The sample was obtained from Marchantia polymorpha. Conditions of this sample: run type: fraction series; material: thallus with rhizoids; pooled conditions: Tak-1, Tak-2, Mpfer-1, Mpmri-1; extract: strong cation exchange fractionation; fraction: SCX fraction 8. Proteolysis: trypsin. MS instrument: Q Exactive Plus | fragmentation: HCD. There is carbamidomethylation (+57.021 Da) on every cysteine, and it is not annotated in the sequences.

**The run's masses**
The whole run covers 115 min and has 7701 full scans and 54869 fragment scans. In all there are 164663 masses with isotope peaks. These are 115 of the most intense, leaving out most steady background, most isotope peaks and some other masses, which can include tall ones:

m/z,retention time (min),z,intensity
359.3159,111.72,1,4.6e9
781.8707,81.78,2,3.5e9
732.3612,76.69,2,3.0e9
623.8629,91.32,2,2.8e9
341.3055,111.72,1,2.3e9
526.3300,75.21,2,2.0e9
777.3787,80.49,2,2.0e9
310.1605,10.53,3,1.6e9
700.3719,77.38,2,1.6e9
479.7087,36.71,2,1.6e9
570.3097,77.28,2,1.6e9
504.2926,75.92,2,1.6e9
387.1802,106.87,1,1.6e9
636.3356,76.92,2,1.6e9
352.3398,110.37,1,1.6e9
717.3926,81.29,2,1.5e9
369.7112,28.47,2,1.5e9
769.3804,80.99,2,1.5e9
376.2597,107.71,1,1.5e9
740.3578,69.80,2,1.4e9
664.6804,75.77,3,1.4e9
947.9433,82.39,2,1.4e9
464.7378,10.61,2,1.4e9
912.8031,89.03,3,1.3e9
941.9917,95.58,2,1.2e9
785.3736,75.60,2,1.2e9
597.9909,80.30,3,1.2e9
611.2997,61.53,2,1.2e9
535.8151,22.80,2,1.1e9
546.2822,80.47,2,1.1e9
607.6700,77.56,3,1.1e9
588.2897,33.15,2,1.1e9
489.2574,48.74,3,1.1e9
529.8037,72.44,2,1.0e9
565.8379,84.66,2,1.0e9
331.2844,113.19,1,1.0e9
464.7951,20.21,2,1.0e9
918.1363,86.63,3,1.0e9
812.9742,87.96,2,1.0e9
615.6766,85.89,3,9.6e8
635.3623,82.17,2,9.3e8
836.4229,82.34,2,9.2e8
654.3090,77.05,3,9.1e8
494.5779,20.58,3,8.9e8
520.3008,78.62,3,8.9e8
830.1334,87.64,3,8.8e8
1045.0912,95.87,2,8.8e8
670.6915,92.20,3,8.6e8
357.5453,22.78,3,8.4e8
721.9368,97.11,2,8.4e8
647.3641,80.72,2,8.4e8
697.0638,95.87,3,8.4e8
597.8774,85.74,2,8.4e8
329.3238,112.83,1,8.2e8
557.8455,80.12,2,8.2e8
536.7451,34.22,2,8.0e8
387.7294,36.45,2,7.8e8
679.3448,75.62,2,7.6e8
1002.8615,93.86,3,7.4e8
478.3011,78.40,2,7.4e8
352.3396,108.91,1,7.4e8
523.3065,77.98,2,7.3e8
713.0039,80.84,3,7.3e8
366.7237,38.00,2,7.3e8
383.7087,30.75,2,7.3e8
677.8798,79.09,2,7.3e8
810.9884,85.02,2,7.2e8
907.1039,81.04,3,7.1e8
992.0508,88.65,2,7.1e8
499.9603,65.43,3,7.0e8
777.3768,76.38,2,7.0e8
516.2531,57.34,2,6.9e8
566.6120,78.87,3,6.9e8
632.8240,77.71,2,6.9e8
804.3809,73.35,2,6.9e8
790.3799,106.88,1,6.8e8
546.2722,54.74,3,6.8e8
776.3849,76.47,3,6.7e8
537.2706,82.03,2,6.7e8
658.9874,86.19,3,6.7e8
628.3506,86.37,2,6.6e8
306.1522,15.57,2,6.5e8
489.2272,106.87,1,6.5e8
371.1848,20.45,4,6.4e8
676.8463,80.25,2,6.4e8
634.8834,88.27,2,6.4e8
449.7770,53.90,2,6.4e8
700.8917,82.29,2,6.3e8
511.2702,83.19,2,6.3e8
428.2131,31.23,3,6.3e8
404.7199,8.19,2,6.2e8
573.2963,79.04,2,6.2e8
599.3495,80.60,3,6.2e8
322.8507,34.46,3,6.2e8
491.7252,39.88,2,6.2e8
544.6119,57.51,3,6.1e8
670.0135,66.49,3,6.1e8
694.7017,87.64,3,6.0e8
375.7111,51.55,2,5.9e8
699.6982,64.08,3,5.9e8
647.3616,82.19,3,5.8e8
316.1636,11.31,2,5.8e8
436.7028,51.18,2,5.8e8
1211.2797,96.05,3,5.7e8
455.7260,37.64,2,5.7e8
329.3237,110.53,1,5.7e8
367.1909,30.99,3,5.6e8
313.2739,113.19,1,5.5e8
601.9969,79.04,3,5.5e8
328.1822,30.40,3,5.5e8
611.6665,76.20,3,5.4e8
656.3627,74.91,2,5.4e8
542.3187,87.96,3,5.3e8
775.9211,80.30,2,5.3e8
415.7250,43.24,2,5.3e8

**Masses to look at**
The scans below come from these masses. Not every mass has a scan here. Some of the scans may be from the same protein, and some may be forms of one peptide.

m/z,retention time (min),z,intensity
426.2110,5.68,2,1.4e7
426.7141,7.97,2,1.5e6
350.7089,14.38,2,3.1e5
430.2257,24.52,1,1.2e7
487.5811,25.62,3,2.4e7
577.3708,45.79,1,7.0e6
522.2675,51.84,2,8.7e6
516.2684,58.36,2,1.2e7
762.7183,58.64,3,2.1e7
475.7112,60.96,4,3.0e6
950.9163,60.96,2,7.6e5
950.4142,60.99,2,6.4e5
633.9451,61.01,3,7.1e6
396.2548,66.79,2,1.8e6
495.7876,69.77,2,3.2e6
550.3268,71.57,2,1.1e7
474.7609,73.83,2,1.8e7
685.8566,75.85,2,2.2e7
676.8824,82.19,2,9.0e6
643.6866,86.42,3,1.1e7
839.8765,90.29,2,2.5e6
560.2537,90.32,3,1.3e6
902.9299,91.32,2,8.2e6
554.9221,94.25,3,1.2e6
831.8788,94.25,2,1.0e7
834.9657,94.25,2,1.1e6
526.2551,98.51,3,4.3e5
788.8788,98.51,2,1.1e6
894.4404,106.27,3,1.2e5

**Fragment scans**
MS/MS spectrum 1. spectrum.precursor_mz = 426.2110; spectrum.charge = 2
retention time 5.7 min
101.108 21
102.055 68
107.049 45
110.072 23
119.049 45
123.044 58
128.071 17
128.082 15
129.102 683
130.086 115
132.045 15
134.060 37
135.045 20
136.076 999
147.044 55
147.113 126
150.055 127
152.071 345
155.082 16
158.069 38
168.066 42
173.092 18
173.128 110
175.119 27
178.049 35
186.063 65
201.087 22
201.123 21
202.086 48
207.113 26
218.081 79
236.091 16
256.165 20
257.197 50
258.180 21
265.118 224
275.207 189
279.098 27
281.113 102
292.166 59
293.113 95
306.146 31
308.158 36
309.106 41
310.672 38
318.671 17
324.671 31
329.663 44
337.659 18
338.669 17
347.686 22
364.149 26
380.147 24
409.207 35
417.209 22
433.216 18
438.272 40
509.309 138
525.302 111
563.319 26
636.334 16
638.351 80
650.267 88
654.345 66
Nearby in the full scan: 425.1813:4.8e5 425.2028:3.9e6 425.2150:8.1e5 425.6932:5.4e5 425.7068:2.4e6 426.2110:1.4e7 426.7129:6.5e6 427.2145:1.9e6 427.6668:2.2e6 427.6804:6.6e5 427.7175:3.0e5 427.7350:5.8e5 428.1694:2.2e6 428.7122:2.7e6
Sequence: unassigned

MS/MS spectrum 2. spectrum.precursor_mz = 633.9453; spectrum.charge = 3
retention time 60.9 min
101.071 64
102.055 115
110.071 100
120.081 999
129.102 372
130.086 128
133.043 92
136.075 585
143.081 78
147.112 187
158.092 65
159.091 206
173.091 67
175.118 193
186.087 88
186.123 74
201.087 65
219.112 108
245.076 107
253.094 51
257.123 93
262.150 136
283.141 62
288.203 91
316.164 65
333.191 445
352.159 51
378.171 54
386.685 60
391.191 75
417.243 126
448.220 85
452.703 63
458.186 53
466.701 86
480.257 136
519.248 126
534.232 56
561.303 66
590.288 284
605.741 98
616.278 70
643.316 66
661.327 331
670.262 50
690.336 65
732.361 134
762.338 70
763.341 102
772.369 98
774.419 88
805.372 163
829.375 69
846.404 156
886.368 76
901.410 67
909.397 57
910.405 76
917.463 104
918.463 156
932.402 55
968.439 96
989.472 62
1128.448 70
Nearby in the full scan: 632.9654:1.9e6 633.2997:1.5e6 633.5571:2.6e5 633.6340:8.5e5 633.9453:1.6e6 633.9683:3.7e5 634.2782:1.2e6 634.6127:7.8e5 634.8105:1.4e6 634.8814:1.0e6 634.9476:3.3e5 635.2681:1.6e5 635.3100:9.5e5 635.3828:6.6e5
Sequence: KVDHYECYDELDWK
P(correct): 99%
From: NAD(P)H-quinone oxidoreductase subunit H, chloroplastic (ndhH, P12131)
Annotated peaks: 102.055 [immonium E]; 110.071 [immonium H]; 129.102 [y1-H2O+]; 130.086 [y1-NH3+]; 133.043 [immonium C(cam)]; 136.075 [immonium Y]; 147.112 [y1+]; 159.091 [immonium W]; 316.164 [y2-NH3+]; 333.191 [y2+]; 352.159 [int. VDH]; 378.171 [b6-NH3++]; 386.685 [b6++]; 448.220 [y3+]; 458.186 [b7-NH3++]; 466.701 [b7++]; 480.257 [b4+]; 561.303 [y4+]; 605.741 [b9++]; 643.316 [b5+]; 670.262 [b10++]; 690.336 [y5+]; 772.369 [b6+]; 805.372 [y6+]; 886.368 [y13++]; 932.402 [b7+]; 968.439 [y7+]; 1128.448 [y8+]
Probably co-isolated: GNKDEAFFAANAAAQESR/3 at m/z 632.97, with 175.118 [y1+]; 262.150 [y2+]; 391.191 [y3+]; 519.248 [y4+]; 590.288 [y5+]; 661.327 [y6+]; 732.361 [y7+]; 762.338 [b7+]; 846.404 [y8+]

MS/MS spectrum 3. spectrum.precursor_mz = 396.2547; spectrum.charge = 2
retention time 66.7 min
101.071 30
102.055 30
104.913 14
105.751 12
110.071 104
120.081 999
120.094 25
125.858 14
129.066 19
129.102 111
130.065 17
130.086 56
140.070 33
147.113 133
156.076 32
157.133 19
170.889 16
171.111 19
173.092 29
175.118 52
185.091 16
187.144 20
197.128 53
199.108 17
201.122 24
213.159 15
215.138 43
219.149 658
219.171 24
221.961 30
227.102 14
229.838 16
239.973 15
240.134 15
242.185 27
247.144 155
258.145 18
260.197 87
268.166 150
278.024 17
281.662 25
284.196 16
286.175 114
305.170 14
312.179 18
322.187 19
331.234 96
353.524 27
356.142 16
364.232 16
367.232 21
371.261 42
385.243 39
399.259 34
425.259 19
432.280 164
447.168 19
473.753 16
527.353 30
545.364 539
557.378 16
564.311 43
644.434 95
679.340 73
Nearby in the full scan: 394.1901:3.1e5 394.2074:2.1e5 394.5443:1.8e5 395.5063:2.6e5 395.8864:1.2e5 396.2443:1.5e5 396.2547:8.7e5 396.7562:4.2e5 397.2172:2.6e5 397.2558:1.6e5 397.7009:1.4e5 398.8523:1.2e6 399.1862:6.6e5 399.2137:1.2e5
Sequence: FVITALK
P(correct): 99%
From: Protein translocase subunit SecA (AXG93_2175s1140, A0A176W7D1)
Annotated peaks: 120.081 [immonium F]; 129.102 [y1-H2O+]; 130.086 [y1-NH3+]; 147.113 [y1+]; 173.092 [int. TA]; 187.144 [int. IT-CO]; 197.128 [int. IT-H2O]; 213.159 [int. VI]; 215.138 [int. IT]; 219.149 [a2+]; 242.185 [y2-H2O+]; 247.144 [b2+]; 260.197 [y2+]; 268.166 [int. ITA-H2O]; 286.175 [int. ITA]; 331.234 [y3+]; 385.243 [int. VITA]; 399.259 [int. ITAL]; 432.280 [y4+]; 527.353 [y5-H2O+]; 545.364 [y5+]; 644.434 [y6+]

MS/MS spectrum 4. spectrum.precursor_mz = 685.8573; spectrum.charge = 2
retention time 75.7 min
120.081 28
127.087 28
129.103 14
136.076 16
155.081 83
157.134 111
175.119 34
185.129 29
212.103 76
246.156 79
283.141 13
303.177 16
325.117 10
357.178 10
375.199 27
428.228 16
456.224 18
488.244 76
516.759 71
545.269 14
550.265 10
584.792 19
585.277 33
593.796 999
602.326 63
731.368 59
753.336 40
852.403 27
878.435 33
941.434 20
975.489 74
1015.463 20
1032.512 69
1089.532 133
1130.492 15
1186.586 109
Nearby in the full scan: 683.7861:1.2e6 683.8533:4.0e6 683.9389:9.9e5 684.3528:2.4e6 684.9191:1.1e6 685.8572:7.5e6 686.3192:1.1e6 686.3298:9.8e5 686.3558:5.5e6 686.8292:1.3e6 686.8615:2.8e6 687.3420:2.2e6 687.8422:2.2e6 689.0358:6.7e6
Sequence: AIPGGPFENLEAR
P(correct): 99%
From: NAD(P)H-quinone oxidoreductase subunit H, chloroplastic (ndhH, P12131)
Annotated peaks: 120.081 [immonium F]; 127.087 [int. PG-CO]; 155.081 [int. PG]; 157.134 [a2+]; 175.119 [y1+]; 185.129 [b2+]; 212.103 [int. PGG]; 246.156 [y2+]; 357.178 [int. ENL]; 375.199 [y3+]; 456.224 [int. PGGPF]; 488.244 [y8++]; 516.759 [y9++]; 545.269 [y10++]; 584.792 [y11-H2O++]; 585.277 [y11-NH3++]; 593.796 [y11++]; 602.326 [y5+]; 731.368 [y6+]; 878.435 [y7+]; 975.489 [y8+]; 1032.512 [y9+]; 1089.532 [y10+]; 1186.586 [y11+]

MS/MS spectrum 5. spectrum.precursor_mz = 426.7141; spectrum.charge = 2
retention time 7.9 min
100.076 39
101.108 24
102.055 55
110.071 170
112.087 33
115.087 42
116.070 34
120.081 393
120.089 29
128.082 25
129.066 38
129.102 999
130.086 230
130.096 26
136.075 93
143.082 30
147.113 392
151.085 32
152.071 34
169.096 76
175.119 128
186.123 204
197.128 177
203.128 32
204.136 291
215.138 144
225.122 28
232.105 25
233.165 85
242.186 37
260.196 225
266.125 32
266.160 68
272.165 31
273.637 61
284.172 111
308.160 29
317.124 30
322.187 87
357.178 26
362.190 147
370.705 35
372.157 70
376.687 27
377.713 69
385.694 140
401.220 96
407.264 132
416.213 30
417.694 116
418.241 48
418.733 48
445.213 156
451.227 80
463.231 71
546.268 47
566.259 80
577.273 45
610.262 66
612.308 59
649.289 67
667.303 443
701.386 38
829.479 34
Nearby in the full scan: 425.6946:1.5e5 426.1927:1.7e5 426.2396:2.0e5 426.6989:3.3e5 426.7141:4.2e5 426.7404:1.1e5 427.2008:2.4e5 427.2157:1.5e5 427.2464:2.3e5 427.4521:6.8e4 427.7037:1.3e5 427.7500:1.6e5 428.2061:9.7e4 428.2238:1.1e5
Sequence: GKTDEFR
P(correct): 80%
From: Protein translocase subunit SecA (AXG93_2175s1140, A0A176W7D1), if the peptide is right
Annotated peaks: 101.108 [immonium K]; 102.055 [immonium E]; 112.087 [immonium R-NH3]; 120.081 [immonium F]; 169.096 [b2-NH3+]; 175.119 [y1+]; 186.123 [b2+]; 266.125 [b5++]; 322.187 [y2+]; 451.227 [y3+]; 566.259 [y4+]; 649.289 [y5-H2O+]; 667.303 [y5+]

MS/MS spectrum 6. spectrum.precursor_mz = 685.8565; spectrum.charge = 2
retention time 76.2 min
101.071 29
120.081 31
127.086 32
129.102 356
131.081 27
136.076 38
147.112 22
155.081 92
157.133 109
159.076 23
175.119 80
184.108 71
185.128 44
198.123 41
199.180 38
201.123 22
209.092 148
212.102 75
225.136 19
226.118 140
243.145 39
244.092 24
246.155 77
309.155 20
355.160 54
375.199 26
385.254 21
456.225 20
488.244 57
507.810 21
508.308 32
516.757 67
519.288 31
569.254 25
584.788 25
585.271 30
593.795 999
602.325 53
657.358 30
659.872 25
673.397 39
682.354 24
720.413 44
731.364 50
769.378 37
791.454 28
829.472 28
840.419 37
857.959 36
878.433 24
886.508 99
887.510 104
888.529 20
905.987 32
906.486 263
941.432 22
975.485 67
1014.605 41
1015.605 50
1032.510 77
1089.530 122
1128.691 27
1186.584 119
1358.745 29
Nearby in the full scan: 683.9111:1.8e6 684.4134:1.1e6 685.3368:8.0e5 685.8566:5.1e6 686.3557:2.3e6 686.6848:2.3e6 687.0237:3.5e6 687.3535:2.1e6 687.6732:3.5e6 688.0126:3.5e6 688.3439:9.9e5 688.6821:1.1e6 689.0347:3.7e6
Same precursor as scan 4. The peaks in common include that scan's y7+, y8+, y8++, y9+, y9++, y10+, y11+ and y11++.
Sequence: AIPGGPFENLEAR
P(correct): 99%
From: NAD(P)H-quinone oxidoreductase subunit H, chloroplastic (ndhH, P12131)
Annotated peaks: 120.081 [immonium F]; 127.086 [int. PG-CO]; 155.081 [int. PG]; 157.133 [a2+]; 175.119 [y1+]; 185.128 [b2+]; 212.102 [int. PGG]; 244.092 [int. EN]; 246.155 [y2+]; 309.155 [int. PGGP]; 375.199 [y3+]; 456.225 [int. PGGPF]; 488.244 [y8++]; 516.757 [y9++]; 584.788 [y11-H2O++]; 593.795 [y11++]; 602.325 [y5+]; 731.364 [y6+]; 769.378 [b8+]; 878.433 [y7+]; 975.485 [y8+]; 1032.510 [y9+]; 1089.530 [y10+]; 1186.584 [y11+]

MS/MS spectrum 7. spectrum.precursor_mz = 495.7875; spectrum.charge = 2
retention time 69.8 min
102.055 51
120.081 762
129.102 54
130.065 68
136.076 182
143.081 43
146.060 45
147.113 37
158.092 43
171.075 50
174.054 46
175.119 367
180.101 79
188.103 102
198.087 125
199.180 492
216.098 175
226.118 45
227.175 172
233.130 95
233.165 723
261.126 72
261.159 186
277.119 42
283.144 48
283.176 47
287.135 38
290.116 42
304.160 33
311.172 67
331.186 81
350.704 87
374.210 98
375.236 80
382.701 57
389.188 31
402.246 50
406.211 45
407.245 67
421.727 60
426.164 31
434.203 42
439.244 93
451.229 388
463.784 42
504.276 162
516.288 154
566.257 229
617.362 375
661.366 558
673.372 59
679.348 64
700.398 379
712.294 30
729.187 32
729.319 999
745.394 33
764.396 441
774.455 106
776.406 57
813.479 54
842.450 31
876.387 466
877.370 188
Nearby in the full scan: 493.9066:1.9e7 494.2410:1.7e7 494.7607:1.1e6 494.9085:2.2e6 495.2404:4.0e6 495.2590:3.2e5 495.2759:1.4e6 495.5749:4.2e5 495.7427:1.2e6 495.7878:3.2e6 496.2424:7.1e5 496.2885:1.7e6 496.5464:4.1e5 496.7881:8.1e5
Sequence: IIM[+15.9949]LELSR
P(correct): 99%
From: NAD(P)H-quinone oxidoreductase subunit H, chloroplastic (ndhH, P12131)
Annotated peaks: 102.055 [immonium E]; 158.092 [y1-NH3+]; 175.119 [y1+]; 199.180 [a2+]; 227.175 [b2+]; 350.704 [y6-CH4SO++]; 374.210 [b3+]; 375.236 [y3+]; 382.701 [y6++]; 407.245 [y7-CH4SO++]; 439.244 [y7++]; 463.784 [precursor-CH4SO++]; 504.276 [y4+]; 617.362 [y5+]; 700.398 [y6-CH4SO+]; 764.396 [y6+]; 813.479 [y7-CH4SO+]

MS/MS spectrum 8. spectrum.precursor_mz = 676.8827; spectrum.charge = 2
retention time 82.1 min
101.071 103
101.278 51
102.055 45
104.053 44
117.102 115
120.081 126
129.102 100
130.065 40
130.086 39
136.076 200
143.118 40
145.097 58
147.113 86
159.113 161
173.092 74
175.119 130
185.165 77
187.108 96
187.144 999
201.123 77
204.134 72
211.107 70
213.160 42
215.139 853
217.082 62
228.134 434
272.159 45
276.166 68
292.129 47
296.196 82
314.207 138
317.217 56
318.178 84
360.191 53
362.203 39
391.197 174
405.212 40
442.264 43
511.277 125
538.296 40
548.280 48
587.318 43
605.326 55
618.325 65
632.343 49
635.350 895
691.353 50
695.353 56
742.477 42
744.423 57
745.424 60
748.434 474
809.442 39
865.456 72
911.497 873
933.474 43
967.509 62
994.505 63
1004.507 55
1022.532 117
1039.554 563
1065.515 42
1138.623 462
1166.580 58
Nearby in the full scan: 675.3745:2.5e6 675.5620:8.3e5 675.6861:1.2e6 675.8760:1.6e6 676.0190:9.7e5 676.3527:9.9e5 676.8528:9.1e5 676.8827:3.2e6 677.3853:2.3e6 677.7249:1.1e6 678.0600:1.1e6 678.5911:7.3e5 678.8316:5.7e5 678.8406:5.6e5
Sequence: TIVQYLPYVTR
P(correct): 99%
From: NAD(P)H-quinone oxidoreductase subunit H, chloroplastic (ndhH, P12131)
Annotated peaks: 101.071 [immonium Q]; 136.076 [immonium Y]; 175.119 [y1+]; 185.165 [int. IV-CO]; 187.144 [a2+]; 201.123 [int. VT]; 213.160 [int. IV]; 215.139 [b2+]; 228.134 [int. VQ]; 276.166 [y2+]; 292.129 [int. QY]; 296.196 [b3-H2O+]; 314.207 [b3+]; 318.178 [y5++]; 360.191 [int. PYV]; 391.197 [int. VQY]; 405.212 [int. QYL]; 442.264 [b4+]; 511.277 [y8-H2O++]; 538.296 [y4+]; 587.318 [b5-H2O+]; 605.326 [b5+]; 618.325 [y5-NH3+]; 635.350 [y5+]; 748.434 [y6+]; 911.497 [y7+]; 1022.532 [y8-NH3+]; 1039.554 [y8+]; 1138.623 [y9+]

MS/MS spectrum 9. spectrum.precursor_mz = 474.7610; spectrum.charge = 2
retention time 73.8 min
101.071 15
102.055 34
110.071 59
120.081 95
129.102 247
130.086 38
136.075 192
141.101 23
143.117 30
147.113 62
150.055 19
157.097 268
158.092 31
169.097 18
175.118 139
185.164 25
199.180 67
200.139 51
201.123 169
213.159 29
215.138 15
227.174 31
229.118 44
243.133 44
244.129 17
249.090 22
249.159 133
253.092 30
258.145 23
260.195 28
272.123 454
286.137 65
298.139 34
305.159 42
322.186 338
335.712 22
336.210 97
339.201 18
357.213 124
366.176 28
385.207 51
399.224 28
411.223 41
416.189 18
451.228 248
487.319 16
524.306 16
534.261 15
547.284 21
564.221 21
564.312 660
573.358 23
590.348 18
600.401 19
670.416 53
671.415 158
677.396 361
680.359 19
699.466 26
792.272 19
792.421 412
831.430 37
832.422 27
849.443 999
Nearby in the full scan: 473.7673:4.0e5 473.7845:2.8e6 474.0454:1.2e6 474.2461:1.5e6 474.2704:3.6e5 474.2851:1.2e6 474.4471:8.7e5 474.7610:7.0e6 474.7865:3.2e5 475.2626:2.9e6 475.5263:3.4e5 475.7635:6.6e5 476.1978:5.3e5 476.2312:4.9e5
Sequence: VGDILEFR
P(correct): 99%
From: Phytocyanin domain-containing protein (Mp_5g00140, A0AAF6BDC1)
Annotated peaks: 102.055 [immonium E]; 120.081 [immonium F]; 129.102 [a2+]; 157.097 [b2+]; 158.092 [y1-NH3+]; 175.118 [y1+]; 199.180 [int. IL-CO]; 201.123 [int. DI-CO]; 215.138 [int. LE-CO]; 227.174 [int. IL]; 229.118 [int. DI]; 243.133 [int. LE]; 244.129 [a3+]; 272.123 [b3+]; 286.137 [int. GDI]; 305.159 [y2-NH3+]; 322.186 [y2+]; 339.201 [y5++]; 357.213 [a4+]; 385.207 [b4+]; 399.224 [int. GDIL]; 451.228 [y3+]; 547.284 [y4-NH3+]; 564.312 [y4+]; 677.396 [y5+]; 792.421 [y6+]; 831.430 [y7-H2O+]; 832.422 [y7-NH3+]; 849.443 [y7+]

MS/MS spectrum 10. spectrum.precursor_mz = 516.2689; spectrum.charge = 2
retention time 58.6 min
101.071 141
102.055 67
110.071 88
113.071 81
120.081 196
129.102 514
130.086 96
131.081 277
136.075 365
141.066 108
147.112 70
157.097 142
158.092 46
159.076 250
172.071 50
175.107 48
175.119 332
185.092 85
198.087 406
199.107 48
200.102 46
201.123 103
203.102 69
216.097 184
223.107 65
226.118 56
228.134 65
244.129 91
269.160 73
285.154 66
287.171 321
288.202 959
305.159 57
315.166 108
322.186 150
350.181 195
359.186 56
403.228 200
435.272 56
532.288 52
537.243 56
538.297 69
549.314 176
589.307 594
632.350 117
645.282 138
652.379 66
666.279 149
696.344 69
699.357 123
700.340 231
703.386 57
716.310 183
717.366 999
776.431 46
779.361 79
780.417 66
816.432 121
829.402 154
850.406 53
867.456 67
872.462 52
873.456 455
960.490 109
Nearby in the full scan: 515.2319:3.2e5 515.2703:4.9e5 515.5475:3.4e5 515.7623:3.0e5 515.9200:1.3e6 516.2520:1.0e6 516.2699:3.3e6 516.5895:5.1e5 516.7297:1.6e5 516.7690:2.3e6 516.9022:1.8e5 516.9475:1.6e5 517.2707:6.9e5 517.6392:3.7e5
Sequence: ASGVQWDLR
P(correct): 99%
From: NAD(P)H-quinone oxidoreductase subunit H, chloroplastic (ndhH, P12131)
Annotated peaks: 101.071 [immonium Q]; 129.102 [int. GV-CO]; 131.081 [a2+]; 141.066 [b2-H2O+]; 157.097 [int. GV]; 158.092 [y1-NH3+]; 159.076 [b2+]; 175.119 [y1+]; 198.087 [b3-H2O+]; 216.097 [b3+]; 226.118 [int. SGV-H2O]; 228.134 [int. VQ]; 244.129 [int. SGV]; 285.154 [int. GVQ]; 287.171 [a4+]; 288.202 [y2+]; 315.166 [b4+]; 350.181 [y5-H2O++]; 359.186 [y5++]; 403.228 [y3+]; 589.307 [y4+]; 699.357 [y5-H2O+]; 700.340 [y5-NH3+]; 717.366 [y5+]; 816.432 [y6+]; 873.456 [y7+]; 960.490 [y8+]

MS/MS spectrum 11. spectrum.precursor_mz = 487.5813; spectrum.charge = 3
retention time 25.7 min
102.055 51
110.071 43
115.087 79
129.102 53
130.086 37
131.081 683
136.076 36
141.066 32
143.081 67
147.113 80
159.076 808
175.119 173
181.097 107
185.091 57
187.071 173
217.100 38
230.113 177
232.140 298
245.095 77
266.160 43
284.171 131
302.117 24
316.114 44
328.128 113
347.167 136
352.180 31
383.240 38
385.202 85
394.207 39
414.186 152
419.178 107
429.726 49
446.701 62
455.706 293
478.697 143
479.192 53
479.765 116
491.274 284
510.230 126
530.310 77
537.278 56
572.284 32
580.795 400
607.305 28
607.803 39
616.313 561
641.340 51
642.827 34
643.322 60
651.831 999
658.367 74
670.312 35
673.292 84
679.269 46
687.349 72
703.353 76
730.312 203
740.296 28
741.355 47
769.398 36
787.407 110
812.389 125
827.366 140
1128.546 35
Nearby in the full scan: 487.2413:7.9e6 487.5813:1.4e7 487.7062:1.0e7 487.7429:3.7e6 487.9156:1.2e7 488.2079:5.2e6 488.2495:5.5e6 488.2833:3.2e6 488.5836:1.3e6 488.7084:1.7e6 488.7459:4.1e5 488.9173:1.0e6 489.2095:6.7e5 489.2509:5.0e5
Sequence: no peptide assigned
Seems to contain ions of: M[+15.9949]PGYYDGR/2 at m/z 487.71, with 175.119 [y1+]; 232.140 [y2+]; 245.095 [b2+]; 302.117 [b3+]; 347.167 [y3+]; 510.230 [y4+]; 673.292 [y5+]; 730.312 [y6+]; 827.366 [y7+]

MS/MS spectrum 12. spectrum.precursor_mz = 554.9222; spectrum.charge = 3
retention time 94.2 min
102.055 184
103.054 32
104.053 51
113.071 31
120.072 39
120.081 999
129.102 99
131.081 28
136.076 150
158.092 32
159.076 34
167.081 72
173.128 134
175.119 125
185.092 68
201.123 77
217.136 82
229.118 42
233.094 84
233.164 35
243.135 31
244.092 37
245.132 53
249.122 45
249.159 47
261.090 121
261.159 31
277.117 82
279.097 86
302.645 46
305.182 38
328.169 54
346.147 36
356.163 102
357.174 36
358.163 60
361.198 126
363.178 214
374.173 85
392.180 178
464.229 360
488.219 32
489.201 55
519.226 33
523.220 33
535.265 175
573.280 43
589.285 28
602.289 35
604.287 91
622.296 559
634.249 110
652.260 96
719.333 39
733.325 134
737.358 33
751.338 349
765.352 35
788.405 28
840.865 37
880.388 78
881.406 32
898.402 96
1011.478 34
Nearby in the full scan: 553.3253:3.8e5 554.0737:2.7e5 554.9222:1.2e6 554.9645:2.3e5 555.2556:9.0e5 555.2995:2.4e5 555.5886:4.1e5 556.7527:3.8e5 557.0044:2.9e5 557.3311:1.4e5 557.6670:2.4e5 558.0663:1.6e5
Sequence: EMIYDLFESATGMR
P(correct): 99%
From: NAD(P)H-quinone oxidoreductase subunit H, chloroplastic (ndhH, P12131)
Annotated peaks: 102.055 [a1+]; 104.053 [immonium M]; 120.081 [immonium F]; 131.081 [int. SA-CO]; 136.076 [immonium Y]; 158.092 [y1-NH3+]; 159.076 [int. SA]; 175.119 [y1+]; 201.123 [int. DL-CO]; 217.136 [int. MI-CO]; 229.118 [int. DL]; 233.094 [a2+]; 233.164 [int. LF-CO]; 245.132 [int. MI]; 249.122 [int. FE-CO]; 261.090 [b2+]; 261.159 [int. LF]; 277.117 [int. FE]; 279.097 [int. YD]; 302.645 [y6-H2O++]; 356.163 [b3-H2O+]; 363.178 [y3+]; 374.173 [b3+]; 392.180 [int. IYD]; 464.229 [y4+]; 519.226 [b4-H2O+]; 523.220 [int. MIYD]; 535.265 [y5+]; 604.287 [y6-H2O+]; 622.296 [y6+]; 634.249 [b5-H2O+]; 652.260 [b5+]; 733.325 [y7-H2O+]; 751.338 [y7+]; 765.352 [b6+]; 880.388 [y8-H2O+]; 898.402 [y8+]; 1011.478 [y9+]

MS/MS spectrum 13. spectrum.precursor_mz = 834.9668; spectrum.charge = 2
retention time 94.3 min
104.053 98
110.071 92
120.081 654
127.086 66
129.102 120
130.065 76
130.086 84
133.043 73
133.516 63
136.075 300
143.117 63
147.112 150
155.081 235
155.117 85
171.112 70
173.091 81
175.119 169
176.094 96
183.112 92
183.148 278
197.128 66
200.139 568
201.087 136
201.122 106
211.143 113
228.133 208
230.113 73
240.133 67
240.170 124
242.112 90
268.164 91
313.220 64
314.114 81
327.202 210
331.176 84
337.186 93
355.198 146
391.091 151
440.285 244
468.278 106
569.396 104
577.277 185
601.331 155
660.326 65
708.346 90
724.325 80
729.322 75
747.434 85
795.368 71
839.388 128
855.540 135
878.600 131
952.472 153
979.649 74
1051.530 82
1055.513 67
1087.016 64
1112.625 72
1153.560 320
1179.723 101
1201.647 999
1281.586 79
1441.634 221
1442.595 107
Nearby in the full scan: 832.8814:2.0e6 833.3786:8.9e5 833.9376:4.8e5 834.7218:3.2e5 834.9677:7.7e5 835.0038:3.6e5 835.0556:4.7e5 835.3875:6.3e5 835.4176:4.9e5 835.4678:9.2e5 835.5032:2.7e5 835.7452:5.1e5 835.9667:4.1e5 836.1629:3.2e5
Sequence: LSGPIPDEIGLLSMVK
P(correct): 80%
From: non-specific serine/threonine protein kinase (AXG93_4142s1070, A0A176WP08), if the peptide is right
Annotated peaks: 104.053 [immonium M]; 129.102 [y1-H2O+]; 130.086 [y1-NH3+]; 147.112 [y1+]; 183.112 [b2-H2O+]; 201.122 [b2+]; 240.133 [b3-H2O+]; 242.112 [int. SGP]; 268.164 [int. GPI]; 327.202 [a4+]; 337.186 [b4-H2O+]; 355.198 [b4+]; 440.285 [a5+]; 468.278 [b5+]; 601.331 [y11++]; 747.434 [y7+]; 1201.647 [y11+]

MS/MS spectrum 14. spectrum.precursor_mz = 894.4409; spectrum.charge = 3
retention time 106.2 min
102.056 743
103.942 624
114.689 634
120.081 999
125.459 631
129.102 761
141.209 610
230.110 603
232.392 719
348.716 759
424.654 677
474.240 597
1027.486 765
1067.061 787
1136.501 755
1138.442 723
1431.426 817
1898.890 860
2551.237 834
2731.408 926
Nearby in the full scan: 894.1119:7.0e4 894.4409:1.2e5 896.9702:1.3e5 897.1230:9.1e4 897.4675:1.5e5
Sequence: unassigned

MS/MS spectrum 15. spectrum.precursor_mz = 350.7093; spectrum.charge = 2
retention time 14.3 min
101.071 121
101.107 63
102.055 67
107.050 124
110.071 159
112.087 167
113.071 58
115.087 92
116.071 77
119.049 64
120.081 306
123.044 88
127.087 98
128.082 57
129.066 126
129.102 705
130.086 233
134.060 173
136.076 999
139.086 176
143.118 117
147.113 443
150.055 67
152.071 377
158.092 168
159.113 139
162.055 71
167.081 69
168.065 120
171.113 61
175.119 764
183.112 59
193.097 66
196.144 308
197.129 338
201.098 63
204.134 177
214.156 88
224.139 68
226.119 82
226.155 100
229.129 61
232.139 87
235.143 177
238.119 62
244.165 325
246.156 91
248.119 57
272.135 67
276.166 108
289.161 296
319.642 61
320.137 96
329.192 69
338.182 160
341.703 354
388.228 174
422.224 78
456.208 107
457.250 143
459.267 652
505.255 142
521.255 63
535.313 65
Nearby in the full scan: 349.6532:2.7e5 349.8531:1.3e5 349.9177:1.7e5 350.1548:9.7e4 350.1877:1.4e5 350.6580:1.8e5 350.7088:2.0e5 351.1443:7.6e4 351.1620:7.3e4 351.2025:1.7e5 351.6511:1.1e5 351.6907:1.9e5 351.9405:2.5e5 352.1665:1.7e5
Sequence: unidentified

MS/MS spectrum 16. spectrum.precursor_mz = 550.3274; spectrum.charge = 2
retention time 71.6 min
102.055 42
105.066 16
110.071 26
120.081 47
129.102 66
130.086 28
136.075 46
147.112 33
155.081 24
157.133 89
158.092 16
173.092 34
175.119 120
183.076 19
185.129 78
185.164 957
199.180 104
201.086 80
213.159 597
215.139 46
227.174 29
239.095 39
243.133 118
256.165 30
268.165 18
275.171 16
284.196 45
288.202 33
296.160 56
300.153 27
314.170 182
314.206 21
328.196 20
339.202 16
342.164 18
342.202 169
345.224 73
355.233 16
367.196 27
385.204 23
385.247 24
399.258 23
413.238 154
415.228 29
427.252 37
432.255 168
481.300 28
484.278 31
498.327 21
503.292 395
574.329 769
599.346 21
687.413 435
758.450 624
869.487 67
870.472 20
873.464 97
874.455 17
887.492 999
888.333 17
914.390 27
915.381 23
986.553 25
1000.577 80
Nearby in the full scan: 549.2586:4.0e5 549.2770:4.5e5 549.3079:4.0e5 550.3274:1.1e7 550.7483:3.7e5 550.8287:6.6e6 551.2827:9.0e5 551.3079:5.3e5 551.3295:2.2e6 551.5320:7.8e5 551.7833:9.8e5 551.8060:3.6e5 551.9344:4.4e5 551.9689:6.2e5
Sequence: VLEALAASGLR
P(correct): 99%
From: tRNA (guanine(26)-N(2))-dimethyltransferase (Mp_1g00640, A0AAF6AK08)
Annotated peaks: 102.055 [immonium E]; 157.133 [int. AL-CO]; 158.092 [y1-NH3+]; 173.092 [int. EA-CO]; 175.119 [y1+]; 183.076 [int. EA-H2O]; 185.129 [int. AL]; 185.164 [a2+]; 201.086 [int. EA]; 213.159 [b2+]; 215.139 [int. LE-CO]; 243.133 [int. LE]; 256.165 [int. ALA]; 288.202 [y2+]; 296.160 [int. LEA-H2O]; 314.170 [int. LEA]; 314.206 [a3+]; 328.196 [y3-NH3+]; 342.202 [b3+]; 345.224 [y3+]; 385.204 [int. EALA]; 385.247 [a4+]; 413.238 [b4+]; 415.228 [y4-NH3+]; 427.252 [int. LEAL]; 432.255 [y4+]; 503.292 [y5+]; 574.329 [y6+]; 687.413 [y7+]; 758.450 [y8+]; 869.487 [y9-H2O+]; 870.472 [y9-NH3+]; 887.492 [y9+]; 1000.577 [y10+]

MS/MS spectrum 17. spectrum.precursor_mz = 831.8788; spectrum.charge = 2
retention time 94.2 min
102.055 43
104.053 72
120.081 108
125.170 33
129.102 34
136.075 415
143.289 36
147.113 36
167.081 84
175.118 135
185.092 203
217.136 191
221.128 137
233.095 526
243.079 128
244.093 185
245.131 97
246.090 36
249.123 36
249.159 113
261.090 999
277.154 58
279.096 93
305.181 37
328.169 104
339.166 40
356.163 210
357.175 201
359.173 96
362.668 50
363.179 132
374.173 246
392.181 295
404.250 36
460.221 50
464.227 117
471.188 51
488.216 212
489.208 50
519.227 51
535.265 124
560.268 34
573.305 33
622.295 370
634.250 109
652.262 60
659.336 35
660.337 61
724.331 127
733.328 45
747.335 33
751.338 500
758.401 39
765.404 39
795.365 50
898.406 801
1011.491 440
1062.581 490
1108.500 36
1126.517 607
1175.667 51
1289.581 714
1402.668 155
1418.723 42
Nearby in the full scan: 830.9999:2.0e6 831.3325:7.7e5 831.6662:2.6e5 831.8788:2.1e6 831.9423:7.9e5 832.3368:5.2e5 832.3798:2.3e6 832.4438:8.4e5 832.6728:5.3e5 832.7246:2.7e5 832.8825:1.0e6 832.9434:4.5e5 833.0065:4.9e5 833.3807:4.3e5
The same neutral mass as scan 12, at another charge and at about the same time. Shared peaks include scan 12's y1+, y3+, y4+, y5+, y6+, y7+, y8+ and y9+.
Sequence: EMIYDLFESATGMR
P(correct): 99%
From: NAD(P)H-quinone oxidoreductase subunit H, chloroplastic (ndhH, P12131)
Annotated peaks: 102.055 [a1+]; 104.053 [immonium M]; 120.081 [immonium F]; 136.075 [immonium Y]; 175.118 [y1+]; 217.136 [int. MI-CO]; 233.095 [a2+]; 243.079 [b2-H2O+]; 245.131 [int. MI]; 249.159 [int. IY-CO]; 261.090 [b2+]; 277.154 [int. IY]; 279.096 [int. YD]; 356.163 [b3-H2O+]; 363.179 [y3+]; 374.173 [b3+]; 392.181 [int. IYD]; 464.227 [y4+]; 519.227 [b4-H2O+]; 535.265 [y5+]; 622.295 [y6+]; 634.250 [b5-H2O+]; 652.262 [b5+]; 733.328 [y7-H2O+]; 747.335 [b6-H2O+]; 751.338 [y7+]; 898.406 [y8+]; 1011.491 [y9+]; 1108.500 [y10-H2O+]; 1126.517 [y10+]; 1289.581 [y11+]; 1402.668 [y12+]

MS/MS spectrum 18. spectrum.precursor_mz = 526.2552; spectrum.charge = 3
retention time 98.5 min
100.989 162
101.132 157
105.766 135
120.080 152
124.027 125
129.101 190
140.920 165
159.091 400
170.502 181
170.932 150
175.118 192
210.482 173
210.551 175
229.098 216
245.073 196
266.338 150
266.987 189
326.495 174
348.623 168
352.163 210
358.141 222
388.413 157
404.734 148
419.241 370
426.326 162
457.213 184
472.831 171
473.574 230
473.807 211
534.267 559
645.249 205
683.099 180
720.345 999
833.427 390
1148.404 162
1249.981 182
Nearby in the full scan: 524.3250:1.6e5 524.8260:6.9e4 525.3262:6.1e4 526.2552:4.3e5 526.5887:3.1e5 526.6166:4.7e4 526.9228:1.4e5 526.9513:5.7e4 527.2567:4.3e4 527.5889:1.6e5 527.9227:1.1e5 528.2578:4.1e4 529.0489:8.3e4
Sequence: TDAPMEVLWDIMR
P(correct): 99%
From: tRNA (guanine(26)-N(2))-dimethyltransferase (Mp_1g00640, A0AAF6AK08)
Annotated peaks: 159.091 [immonium W]; 175.118 [y1+]; 229.098 [int. PM]; 352.163 [y5-NH3++]; 358.141 [int. PME]; 419.241 [y3+]; 534.267 [y4+]; 645.249 [b6+]; 720.345 [y5+]; 833.427 [y6+]

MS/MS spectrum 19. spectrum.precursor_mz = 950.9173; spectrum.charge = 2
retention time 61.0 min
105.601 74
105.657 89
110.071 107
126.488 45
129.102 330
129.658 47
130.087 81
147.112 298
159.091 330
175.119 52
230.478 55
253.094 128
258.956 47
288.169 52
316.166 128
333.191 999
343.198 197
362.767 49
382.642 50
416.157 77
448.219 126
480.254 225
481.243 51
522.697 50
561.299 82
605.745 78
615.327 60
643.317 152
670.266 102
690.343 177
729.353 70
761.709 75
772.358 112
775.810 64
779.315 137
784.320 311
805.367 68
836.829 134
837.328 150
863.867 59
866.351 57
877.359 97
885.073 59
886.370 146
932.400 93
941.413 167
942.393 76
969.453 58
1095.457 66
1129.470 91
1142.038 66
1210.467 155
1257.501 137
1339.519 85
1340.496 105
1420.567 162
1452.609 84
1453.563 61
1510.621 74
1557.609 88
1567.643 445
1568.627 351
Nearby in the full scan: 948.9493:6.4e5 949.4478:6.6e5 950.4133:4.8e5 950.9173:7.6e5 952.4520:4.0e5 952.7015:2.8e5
Sequence: KVDHYECYDELDWK via the M+1 peak
P(correct): 99%
From: NAD(P)H-quinone oxidoreductase subunit H, chloroplastic (ndhH, P12131)
Annotated peaks: 110.071 [immonium H]; 129.102 [y1-H2O+]; 130.087 [y1-NH3+]; 147.112 [y1+]; 159.091 [immonium W]; 253.094 [int. DH]; 316.166 [y2-NH3+]; 333.191 [y2+]; 343.198 [b3+]; 416.157 [int. DHY]; 448.219 [y3+]; 480.254 [b4+]; 561.299 [y4+]; 605.745 [b9++]; 643.317 [b5+]; 670.266 [b10++]; 690.343 [y5+]; 772.358 [b6+]; 775.810 [b12-NH3++]; 779.315 [y11++]; 784.320 [b12++]; 805.367 [y6+]; 836.829 [y12++]; 837.328 [y12++ isotope]; 877.359 [b13++]; 886.370 [y13++]; 932.400 [b7+]; 941.413 [precursor-H2O++]; 1095.457 [b8+]; 1210.467 [b9+]; 1257.501 [y9+]; 1339.519 [b10+]; 1420.567 [y10+]; 1452.609 [b11+]; 1557.609 [y11+]; 1567.643 [b12+]

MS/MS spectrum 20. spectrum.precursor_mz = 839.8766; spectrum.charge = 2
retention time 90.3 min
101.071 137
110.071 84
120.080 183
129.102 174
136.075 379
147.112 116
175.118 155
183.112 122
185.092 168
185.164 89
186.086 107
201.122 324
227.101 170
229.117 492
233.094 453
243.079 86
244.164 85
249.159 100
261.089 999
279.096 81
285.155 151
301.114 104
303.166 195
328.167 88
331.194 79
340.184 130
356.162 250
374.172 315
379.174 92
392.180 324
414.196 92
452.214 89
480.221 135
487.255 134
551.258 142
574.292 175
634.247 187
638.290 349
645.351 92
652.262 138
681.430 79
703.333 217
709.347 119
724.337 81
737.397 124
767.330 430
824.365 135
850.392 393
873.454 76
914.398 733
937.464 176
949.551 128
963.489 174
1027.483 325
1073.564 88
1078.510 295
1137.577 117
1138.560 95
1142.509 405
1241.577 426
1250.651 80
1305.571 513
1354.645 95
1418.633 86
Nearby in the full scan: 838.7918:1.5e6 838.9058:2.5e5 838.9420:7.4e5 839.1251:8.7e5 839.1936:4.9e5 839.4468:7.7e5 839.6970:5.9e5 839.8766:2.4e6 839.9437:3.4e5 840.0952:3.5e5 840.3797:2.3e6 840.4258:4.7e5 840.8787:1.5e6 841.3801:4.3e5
Compared with scan 12, this peptide measures about 15.99 Da heavier. Recurring here: that scan's b2+, b3+, b5+ and y1+. Shifted by that mass: that scan's y3+ to 379.174, y4+ to 480.221, y5+ to 551.258, y6+ to 638.290, y7+ to 767.330.
Sequence: EMIYDLFESATGM[+15.9949]R
P(correct): 99%
From: NAD(P)H-quinone oxidoreductase subunit H, chloroplastic (ndhH, P12131)
Annotated peaks: 120.080 [immonium F]; 136.075 [immonium Y]; 175.118 [y1+]; 201.122 [int. DL-CO]; 229.117 [int. DL]; 233.094 [a2+]; 243.079 [b2-H2O+]; 261.089 [b2+]; 279.096 [int. YD]; 356.162 [b3-H2O+]; 374.172 [b3+]; 379.174 [y3+]; 392.180 [int. IYD]; 480.221 [y4+]; 551.258 [y5+]; 574.292 [y6-CH4SO+]; 634.247 [b5-H2O+]; 638.290 [y6+]; 652.262 [b5+]; 703.333 [y7-CH4SO+]; 767.330 [y7+]; 914.398 [y8+]; 963.489 [y9-CH4SO+]; 1027.483 [y9+]; 1078.510 [y10-CH4SO+]; 1142.509 [y10+]; 1241.577 [y11-CH4SO+]; 1305.571 [y11+]

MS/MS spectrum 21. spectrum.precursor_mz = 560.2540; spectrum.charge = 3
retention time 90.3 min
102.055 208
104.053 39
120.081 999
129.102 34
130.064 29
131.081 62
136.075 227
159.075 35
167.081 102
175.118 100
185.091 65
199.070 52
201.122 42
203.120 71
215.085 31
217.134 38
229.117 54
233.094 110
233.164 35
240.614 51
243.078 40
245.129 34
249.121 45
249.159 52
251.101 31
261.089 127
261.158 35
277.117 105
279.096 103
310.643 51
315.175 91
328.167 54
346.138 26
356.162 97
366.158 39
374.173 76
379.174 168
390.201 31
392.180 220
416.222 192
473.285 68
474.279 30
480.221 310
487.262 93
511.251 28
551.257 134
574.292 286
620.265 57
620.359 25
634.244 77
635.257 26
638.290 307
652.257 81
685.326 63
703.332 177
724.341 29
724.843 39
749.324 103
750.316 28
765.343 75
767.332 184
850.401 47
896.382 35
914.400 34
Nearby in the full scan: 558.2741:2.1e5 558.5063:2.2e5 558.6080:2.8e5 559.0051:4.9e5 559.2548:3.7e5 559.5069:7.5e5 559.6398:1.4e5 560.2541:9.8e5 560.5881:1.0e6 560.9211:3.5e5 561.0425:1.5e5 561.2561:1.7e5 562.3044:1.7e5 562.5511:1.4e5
The same neutral mass as scan 20, at another charge and at about the same time. Recurring here: scan 20's b5+, y1+, y3+, y4+, y5+, y6+, y7+ and y8+.
Sequence: EMIYDLFESATGM[+15.9949]R
P(correct): 99%
From: NAD(P)H-quinone oxidoreductase subunit H, chloroplastic (ndhH, P12131)
Annotated peaks: 102.055 [a1+]; 104.053 [immonium M]; 120.081 [immonium F]; 131.081 [int. SA-CO]; 136.075 [immonium Y]; 159.075 [int. SA]; 175.118 [y1+]; 201.122 [int. DL-CO]; 217.134 [int. MI-CO]; 229.117 [int. DL]; 233.094 [a2+]; 233.164 [int. LF-CO]; 240.614 [y4++]; 243.078 [b2-H2O+]; 245.129 [int. MI]; 249.121 [int. FE-CO]; 251.101 [int. YD-CO]; 261.089 [b2+]; 261.158 [int. LF]; 277.117 [int. FE]; 279.096 [int. YD]; 310.643 [y6-H2O++]; 315.175 [y3-CH4SO+]; 356.162 [b3-H2O+]; 374.173 [b3+]; 379.174 [y3+]; 390.201 [int. LFE]; 392.180 [int. IYD]; 416.222 [y4-CH4SO+]; 480.221 [y4+]; 487.262 [y5-CH4SO+]; 551.257 [y5+]; 574.292 [y6-CH4SO+]; 638.290 [y6+]; 652.257 [b5+]; 703.332 [y7-CH4SO+]; 749.324 [y7-H2O+]; 765.343 [b6+]; 767.332 [y7+]; 850.401 [y8-CH4SO+]; 896.382 [y8-H2O+]; 914.400 [y8+]

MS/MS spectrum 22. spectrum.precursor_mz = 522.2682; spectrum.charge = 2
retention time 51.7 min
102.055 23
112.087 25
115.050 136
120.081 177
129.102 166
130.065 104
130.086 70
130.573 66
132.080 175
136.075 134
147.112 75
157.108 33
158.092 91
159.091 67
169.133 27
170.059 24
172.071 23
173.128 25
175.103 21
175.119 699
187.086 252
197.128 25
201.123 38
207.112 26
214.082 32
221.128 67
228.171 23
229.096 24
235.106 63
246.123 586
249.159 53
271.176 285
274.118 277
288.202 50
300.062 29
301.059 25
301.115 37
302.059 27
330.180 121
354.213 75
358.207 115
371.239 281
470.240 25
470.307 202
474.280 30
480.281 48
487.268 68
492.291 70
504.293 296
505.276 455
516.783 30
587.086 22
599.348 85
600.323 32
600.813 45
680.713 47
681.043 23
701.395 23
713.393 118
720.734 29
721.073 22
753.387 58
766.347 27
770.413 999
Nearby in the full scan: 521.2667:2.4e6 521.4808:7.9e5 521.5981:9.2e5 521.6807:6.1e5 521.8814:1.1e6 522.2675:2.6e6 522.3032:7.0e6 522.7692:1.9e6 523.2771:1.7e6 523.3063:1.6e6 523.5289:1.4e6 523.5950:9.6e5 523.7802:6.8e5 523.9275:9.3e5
Sequence: SWGNEVPVR
P(correct): 99%
From: Phytocyanin domain-containing protein (Mp_5g00140, A0AAF6BDC1)
Annotated peaks: 102.055 [immonium E]; 112.087 [immonium R-NH3]; 157.108 [y1-H2O+]; 158.092 [y1-NH3+]; 159.091 [immonium W]; 169.133 [int. VP-CO]; 172.071 [int. GN]; 175.119 [y1+]; 197.128 [int. VP]; 246.123 [a2+]; 274.118 [b2+]; 301.115 [int. GNE]; 354.213 [y3-NH3+]; 371.239 [y3+]; 470.240 [y8-NH3++]; 470.307 [y4+]; 599.348 [y5+]; 713.393 [y6+]; 753.387 [y7-NH3+]; 770.413 [y7+]

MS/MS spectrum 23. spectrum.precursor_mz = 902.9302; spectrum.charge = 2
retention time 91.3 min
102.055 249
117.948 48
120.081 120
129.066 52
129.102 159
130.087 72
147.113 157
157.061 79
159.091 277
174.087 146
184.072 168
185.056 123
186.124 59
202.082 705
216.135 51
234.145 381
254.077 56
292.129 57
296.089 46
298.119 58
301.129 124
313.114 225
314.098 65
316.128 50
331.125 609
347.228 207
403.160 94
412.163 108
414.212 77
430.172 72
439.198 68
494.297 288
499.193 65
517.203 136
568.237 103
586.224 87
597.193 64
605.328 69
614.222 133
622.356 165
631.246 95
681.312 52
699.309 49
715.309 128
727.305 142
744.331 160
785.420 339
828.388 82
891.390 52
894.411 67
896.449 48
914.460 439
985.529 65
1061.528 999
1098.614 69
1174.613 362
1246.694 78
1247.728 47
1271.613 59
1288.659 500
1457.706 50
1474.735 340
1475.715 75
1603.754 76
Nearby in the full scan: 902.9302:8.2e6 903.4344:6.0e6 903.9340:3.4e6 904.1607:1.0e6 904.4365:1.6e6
Sequence: NSEWNLFEYQFISK
P(correct): 99%
From: NAD(P)H-quinone oxidoreductase subunit H, chloroplastic (ndhH, P12131)
Annotated peaks: 102.055 [immonium E]; 120.081 [immonium F]; 129.102 [y1-H2O+]; 130.087 [y1-NH3+]; 147.113 [y1+]; 159.091 [immonium W]; 174.087 [a2+]; 184.072 [b2-H2O+]; 185.056 [b2-NH3+]; 202.082 [b2+]; 216.135 [y2-H2O+]; 234.145 [y2+]; 292.129 [int. YQ]; 298.119 [int. EW-H2O]; 301.129 [int. WN]; 313.114 [b3-H2O+]; 314.098 [b3-NH3+]; 316.128 [int. EW]; 331.125 [b3+]; 347.228 [y3+]; 403.160 [int. SEW]; 412.163 [int. EWN-H2O]; 414.212 [int. WNL]; 430.172 [int. EWN]; 439.198 [int. YQF]; 494.297 [y4+]; 499.193 [b4-H2O+]; 517.203 [b4+]; 568.237 [int. FEYQ]; 605.328 [y5-NH3+]; 614.222 [b5-NH3+]; 622.356 [y5+]; 631.246 [b5+]; 727.305 [b6-NH3+]; 744.331 [b6+]; 785.420 [y6+]; 891.390 [b7+]; 894.411 [precursor-NH3++]; 896.449 [y7-H2O+]; 914.460 [y7+]; 1061.528 [y8+]; 1174.613 [y9+]; 1288.659 [y10+]; 1457.706 [y11-NH3+]; 1474.735 [y11+]

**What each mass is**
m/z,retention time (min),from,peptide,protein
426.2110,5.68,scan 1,unlabelled,-
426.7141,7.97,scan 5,GKTDEFR (uncertain),"Protein translocase subunit SecA (A0A176W7D1), if the peptide is right"
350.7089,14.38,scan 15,unlabelled,-
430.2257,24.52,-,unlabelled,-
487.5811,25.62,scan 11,unlabelled,-
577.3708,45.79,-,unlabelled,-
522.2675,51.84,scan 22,SWGNEVPVR,Phytocyanin domain-containing protein (A0AAF6BDC1)
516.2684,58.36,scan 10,ASGVQWDLR,ndhH
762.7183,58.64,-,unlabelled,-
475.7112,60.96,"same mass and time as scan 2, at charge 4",KVDHYECYDELDWK,ndhH
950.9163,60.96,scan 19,KVDHYECYDELDWK via the M+1 peak,ndhH
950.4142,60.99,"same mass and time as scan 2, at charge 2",KVDHYECYDELDWK,ndhH
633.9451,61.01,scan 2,KVDHYECYDELDWK,ndhH
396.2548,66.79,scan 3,FVITALK,Protein translocase subunit SecA (A0A176W7D1)
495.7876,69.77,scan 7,IIM[+15.9949]LELSR,ndhH
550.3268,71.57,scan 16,VLEALAASGLR,tRNA (guanine(26)-N(2))-dimethyltransferase (A0AAF6AK08)
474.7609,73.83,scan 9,VGDILEFR,Phytocyanin domain-containing protein (A0AAF6BDC1)
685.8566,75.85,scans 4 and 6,AIPGGPFENLEAR,ndhH
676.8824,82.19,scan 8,TIVQYLPYVTR,ndhH
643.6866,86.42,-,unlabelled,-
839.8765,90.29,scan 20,EMIYDLFESATGM[+15.9949]R,ndhH
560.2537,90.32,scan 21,EMIYDLFESATGM[+15.9949]R,ndhH
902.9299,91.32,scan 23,NSEWNLFEYQFISK,ndhH
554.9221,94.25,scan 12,EMIYDLFESATGMR,ndhH
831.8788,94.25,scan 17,EMIYDLFESATGMR,ndhH
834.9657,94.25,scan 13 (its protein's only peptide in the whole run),LSGPIPDEIGLLSMVK (uncertain),"non-specific serine/threonine protein kinase (A0A176WP08), if the peptide is right (rests on one peptide)"
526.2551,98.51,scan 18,TDAPMEVLWDIMR,tRNA (guanine(26)-N(2))-dimethyltransferase (A0AAF6AK08)
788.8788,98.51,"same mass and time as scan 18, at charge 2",TDAPMEVLWDIMR,tRNA (guanine(26)-N(2))-dimethyltransferase (A0AAF6AK08)
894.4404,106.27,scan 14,unlabelled,-

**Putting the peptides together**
- Scans 2, 4, 6, 7, 8, 10, 12, 17, 19, 20, 21 and 23: 7 peptides of NAD(P)H-quinone oxidoreductase subunit H, chloroplastic (ndhH, P12131). These scans cover residues 58-68, 102-109, 138-151, 225-247, 280-292 and 299-312 of its 392 residues.
- Scans 9 and 22: 2 peptides of Phytocyanin domain-containing protein (Mp_5g00140, A0AAF6BDC1). These scans cover residues 49-65 of its 131 residues.
- Scans 16 and 18: 2 peptides of tRNA (guanine(26)-N(2))-dimethyltransferase (Mp_1g00640, A0AAF6AK08). These scans cover residues 230-240 and 563-575 of its 686 residues.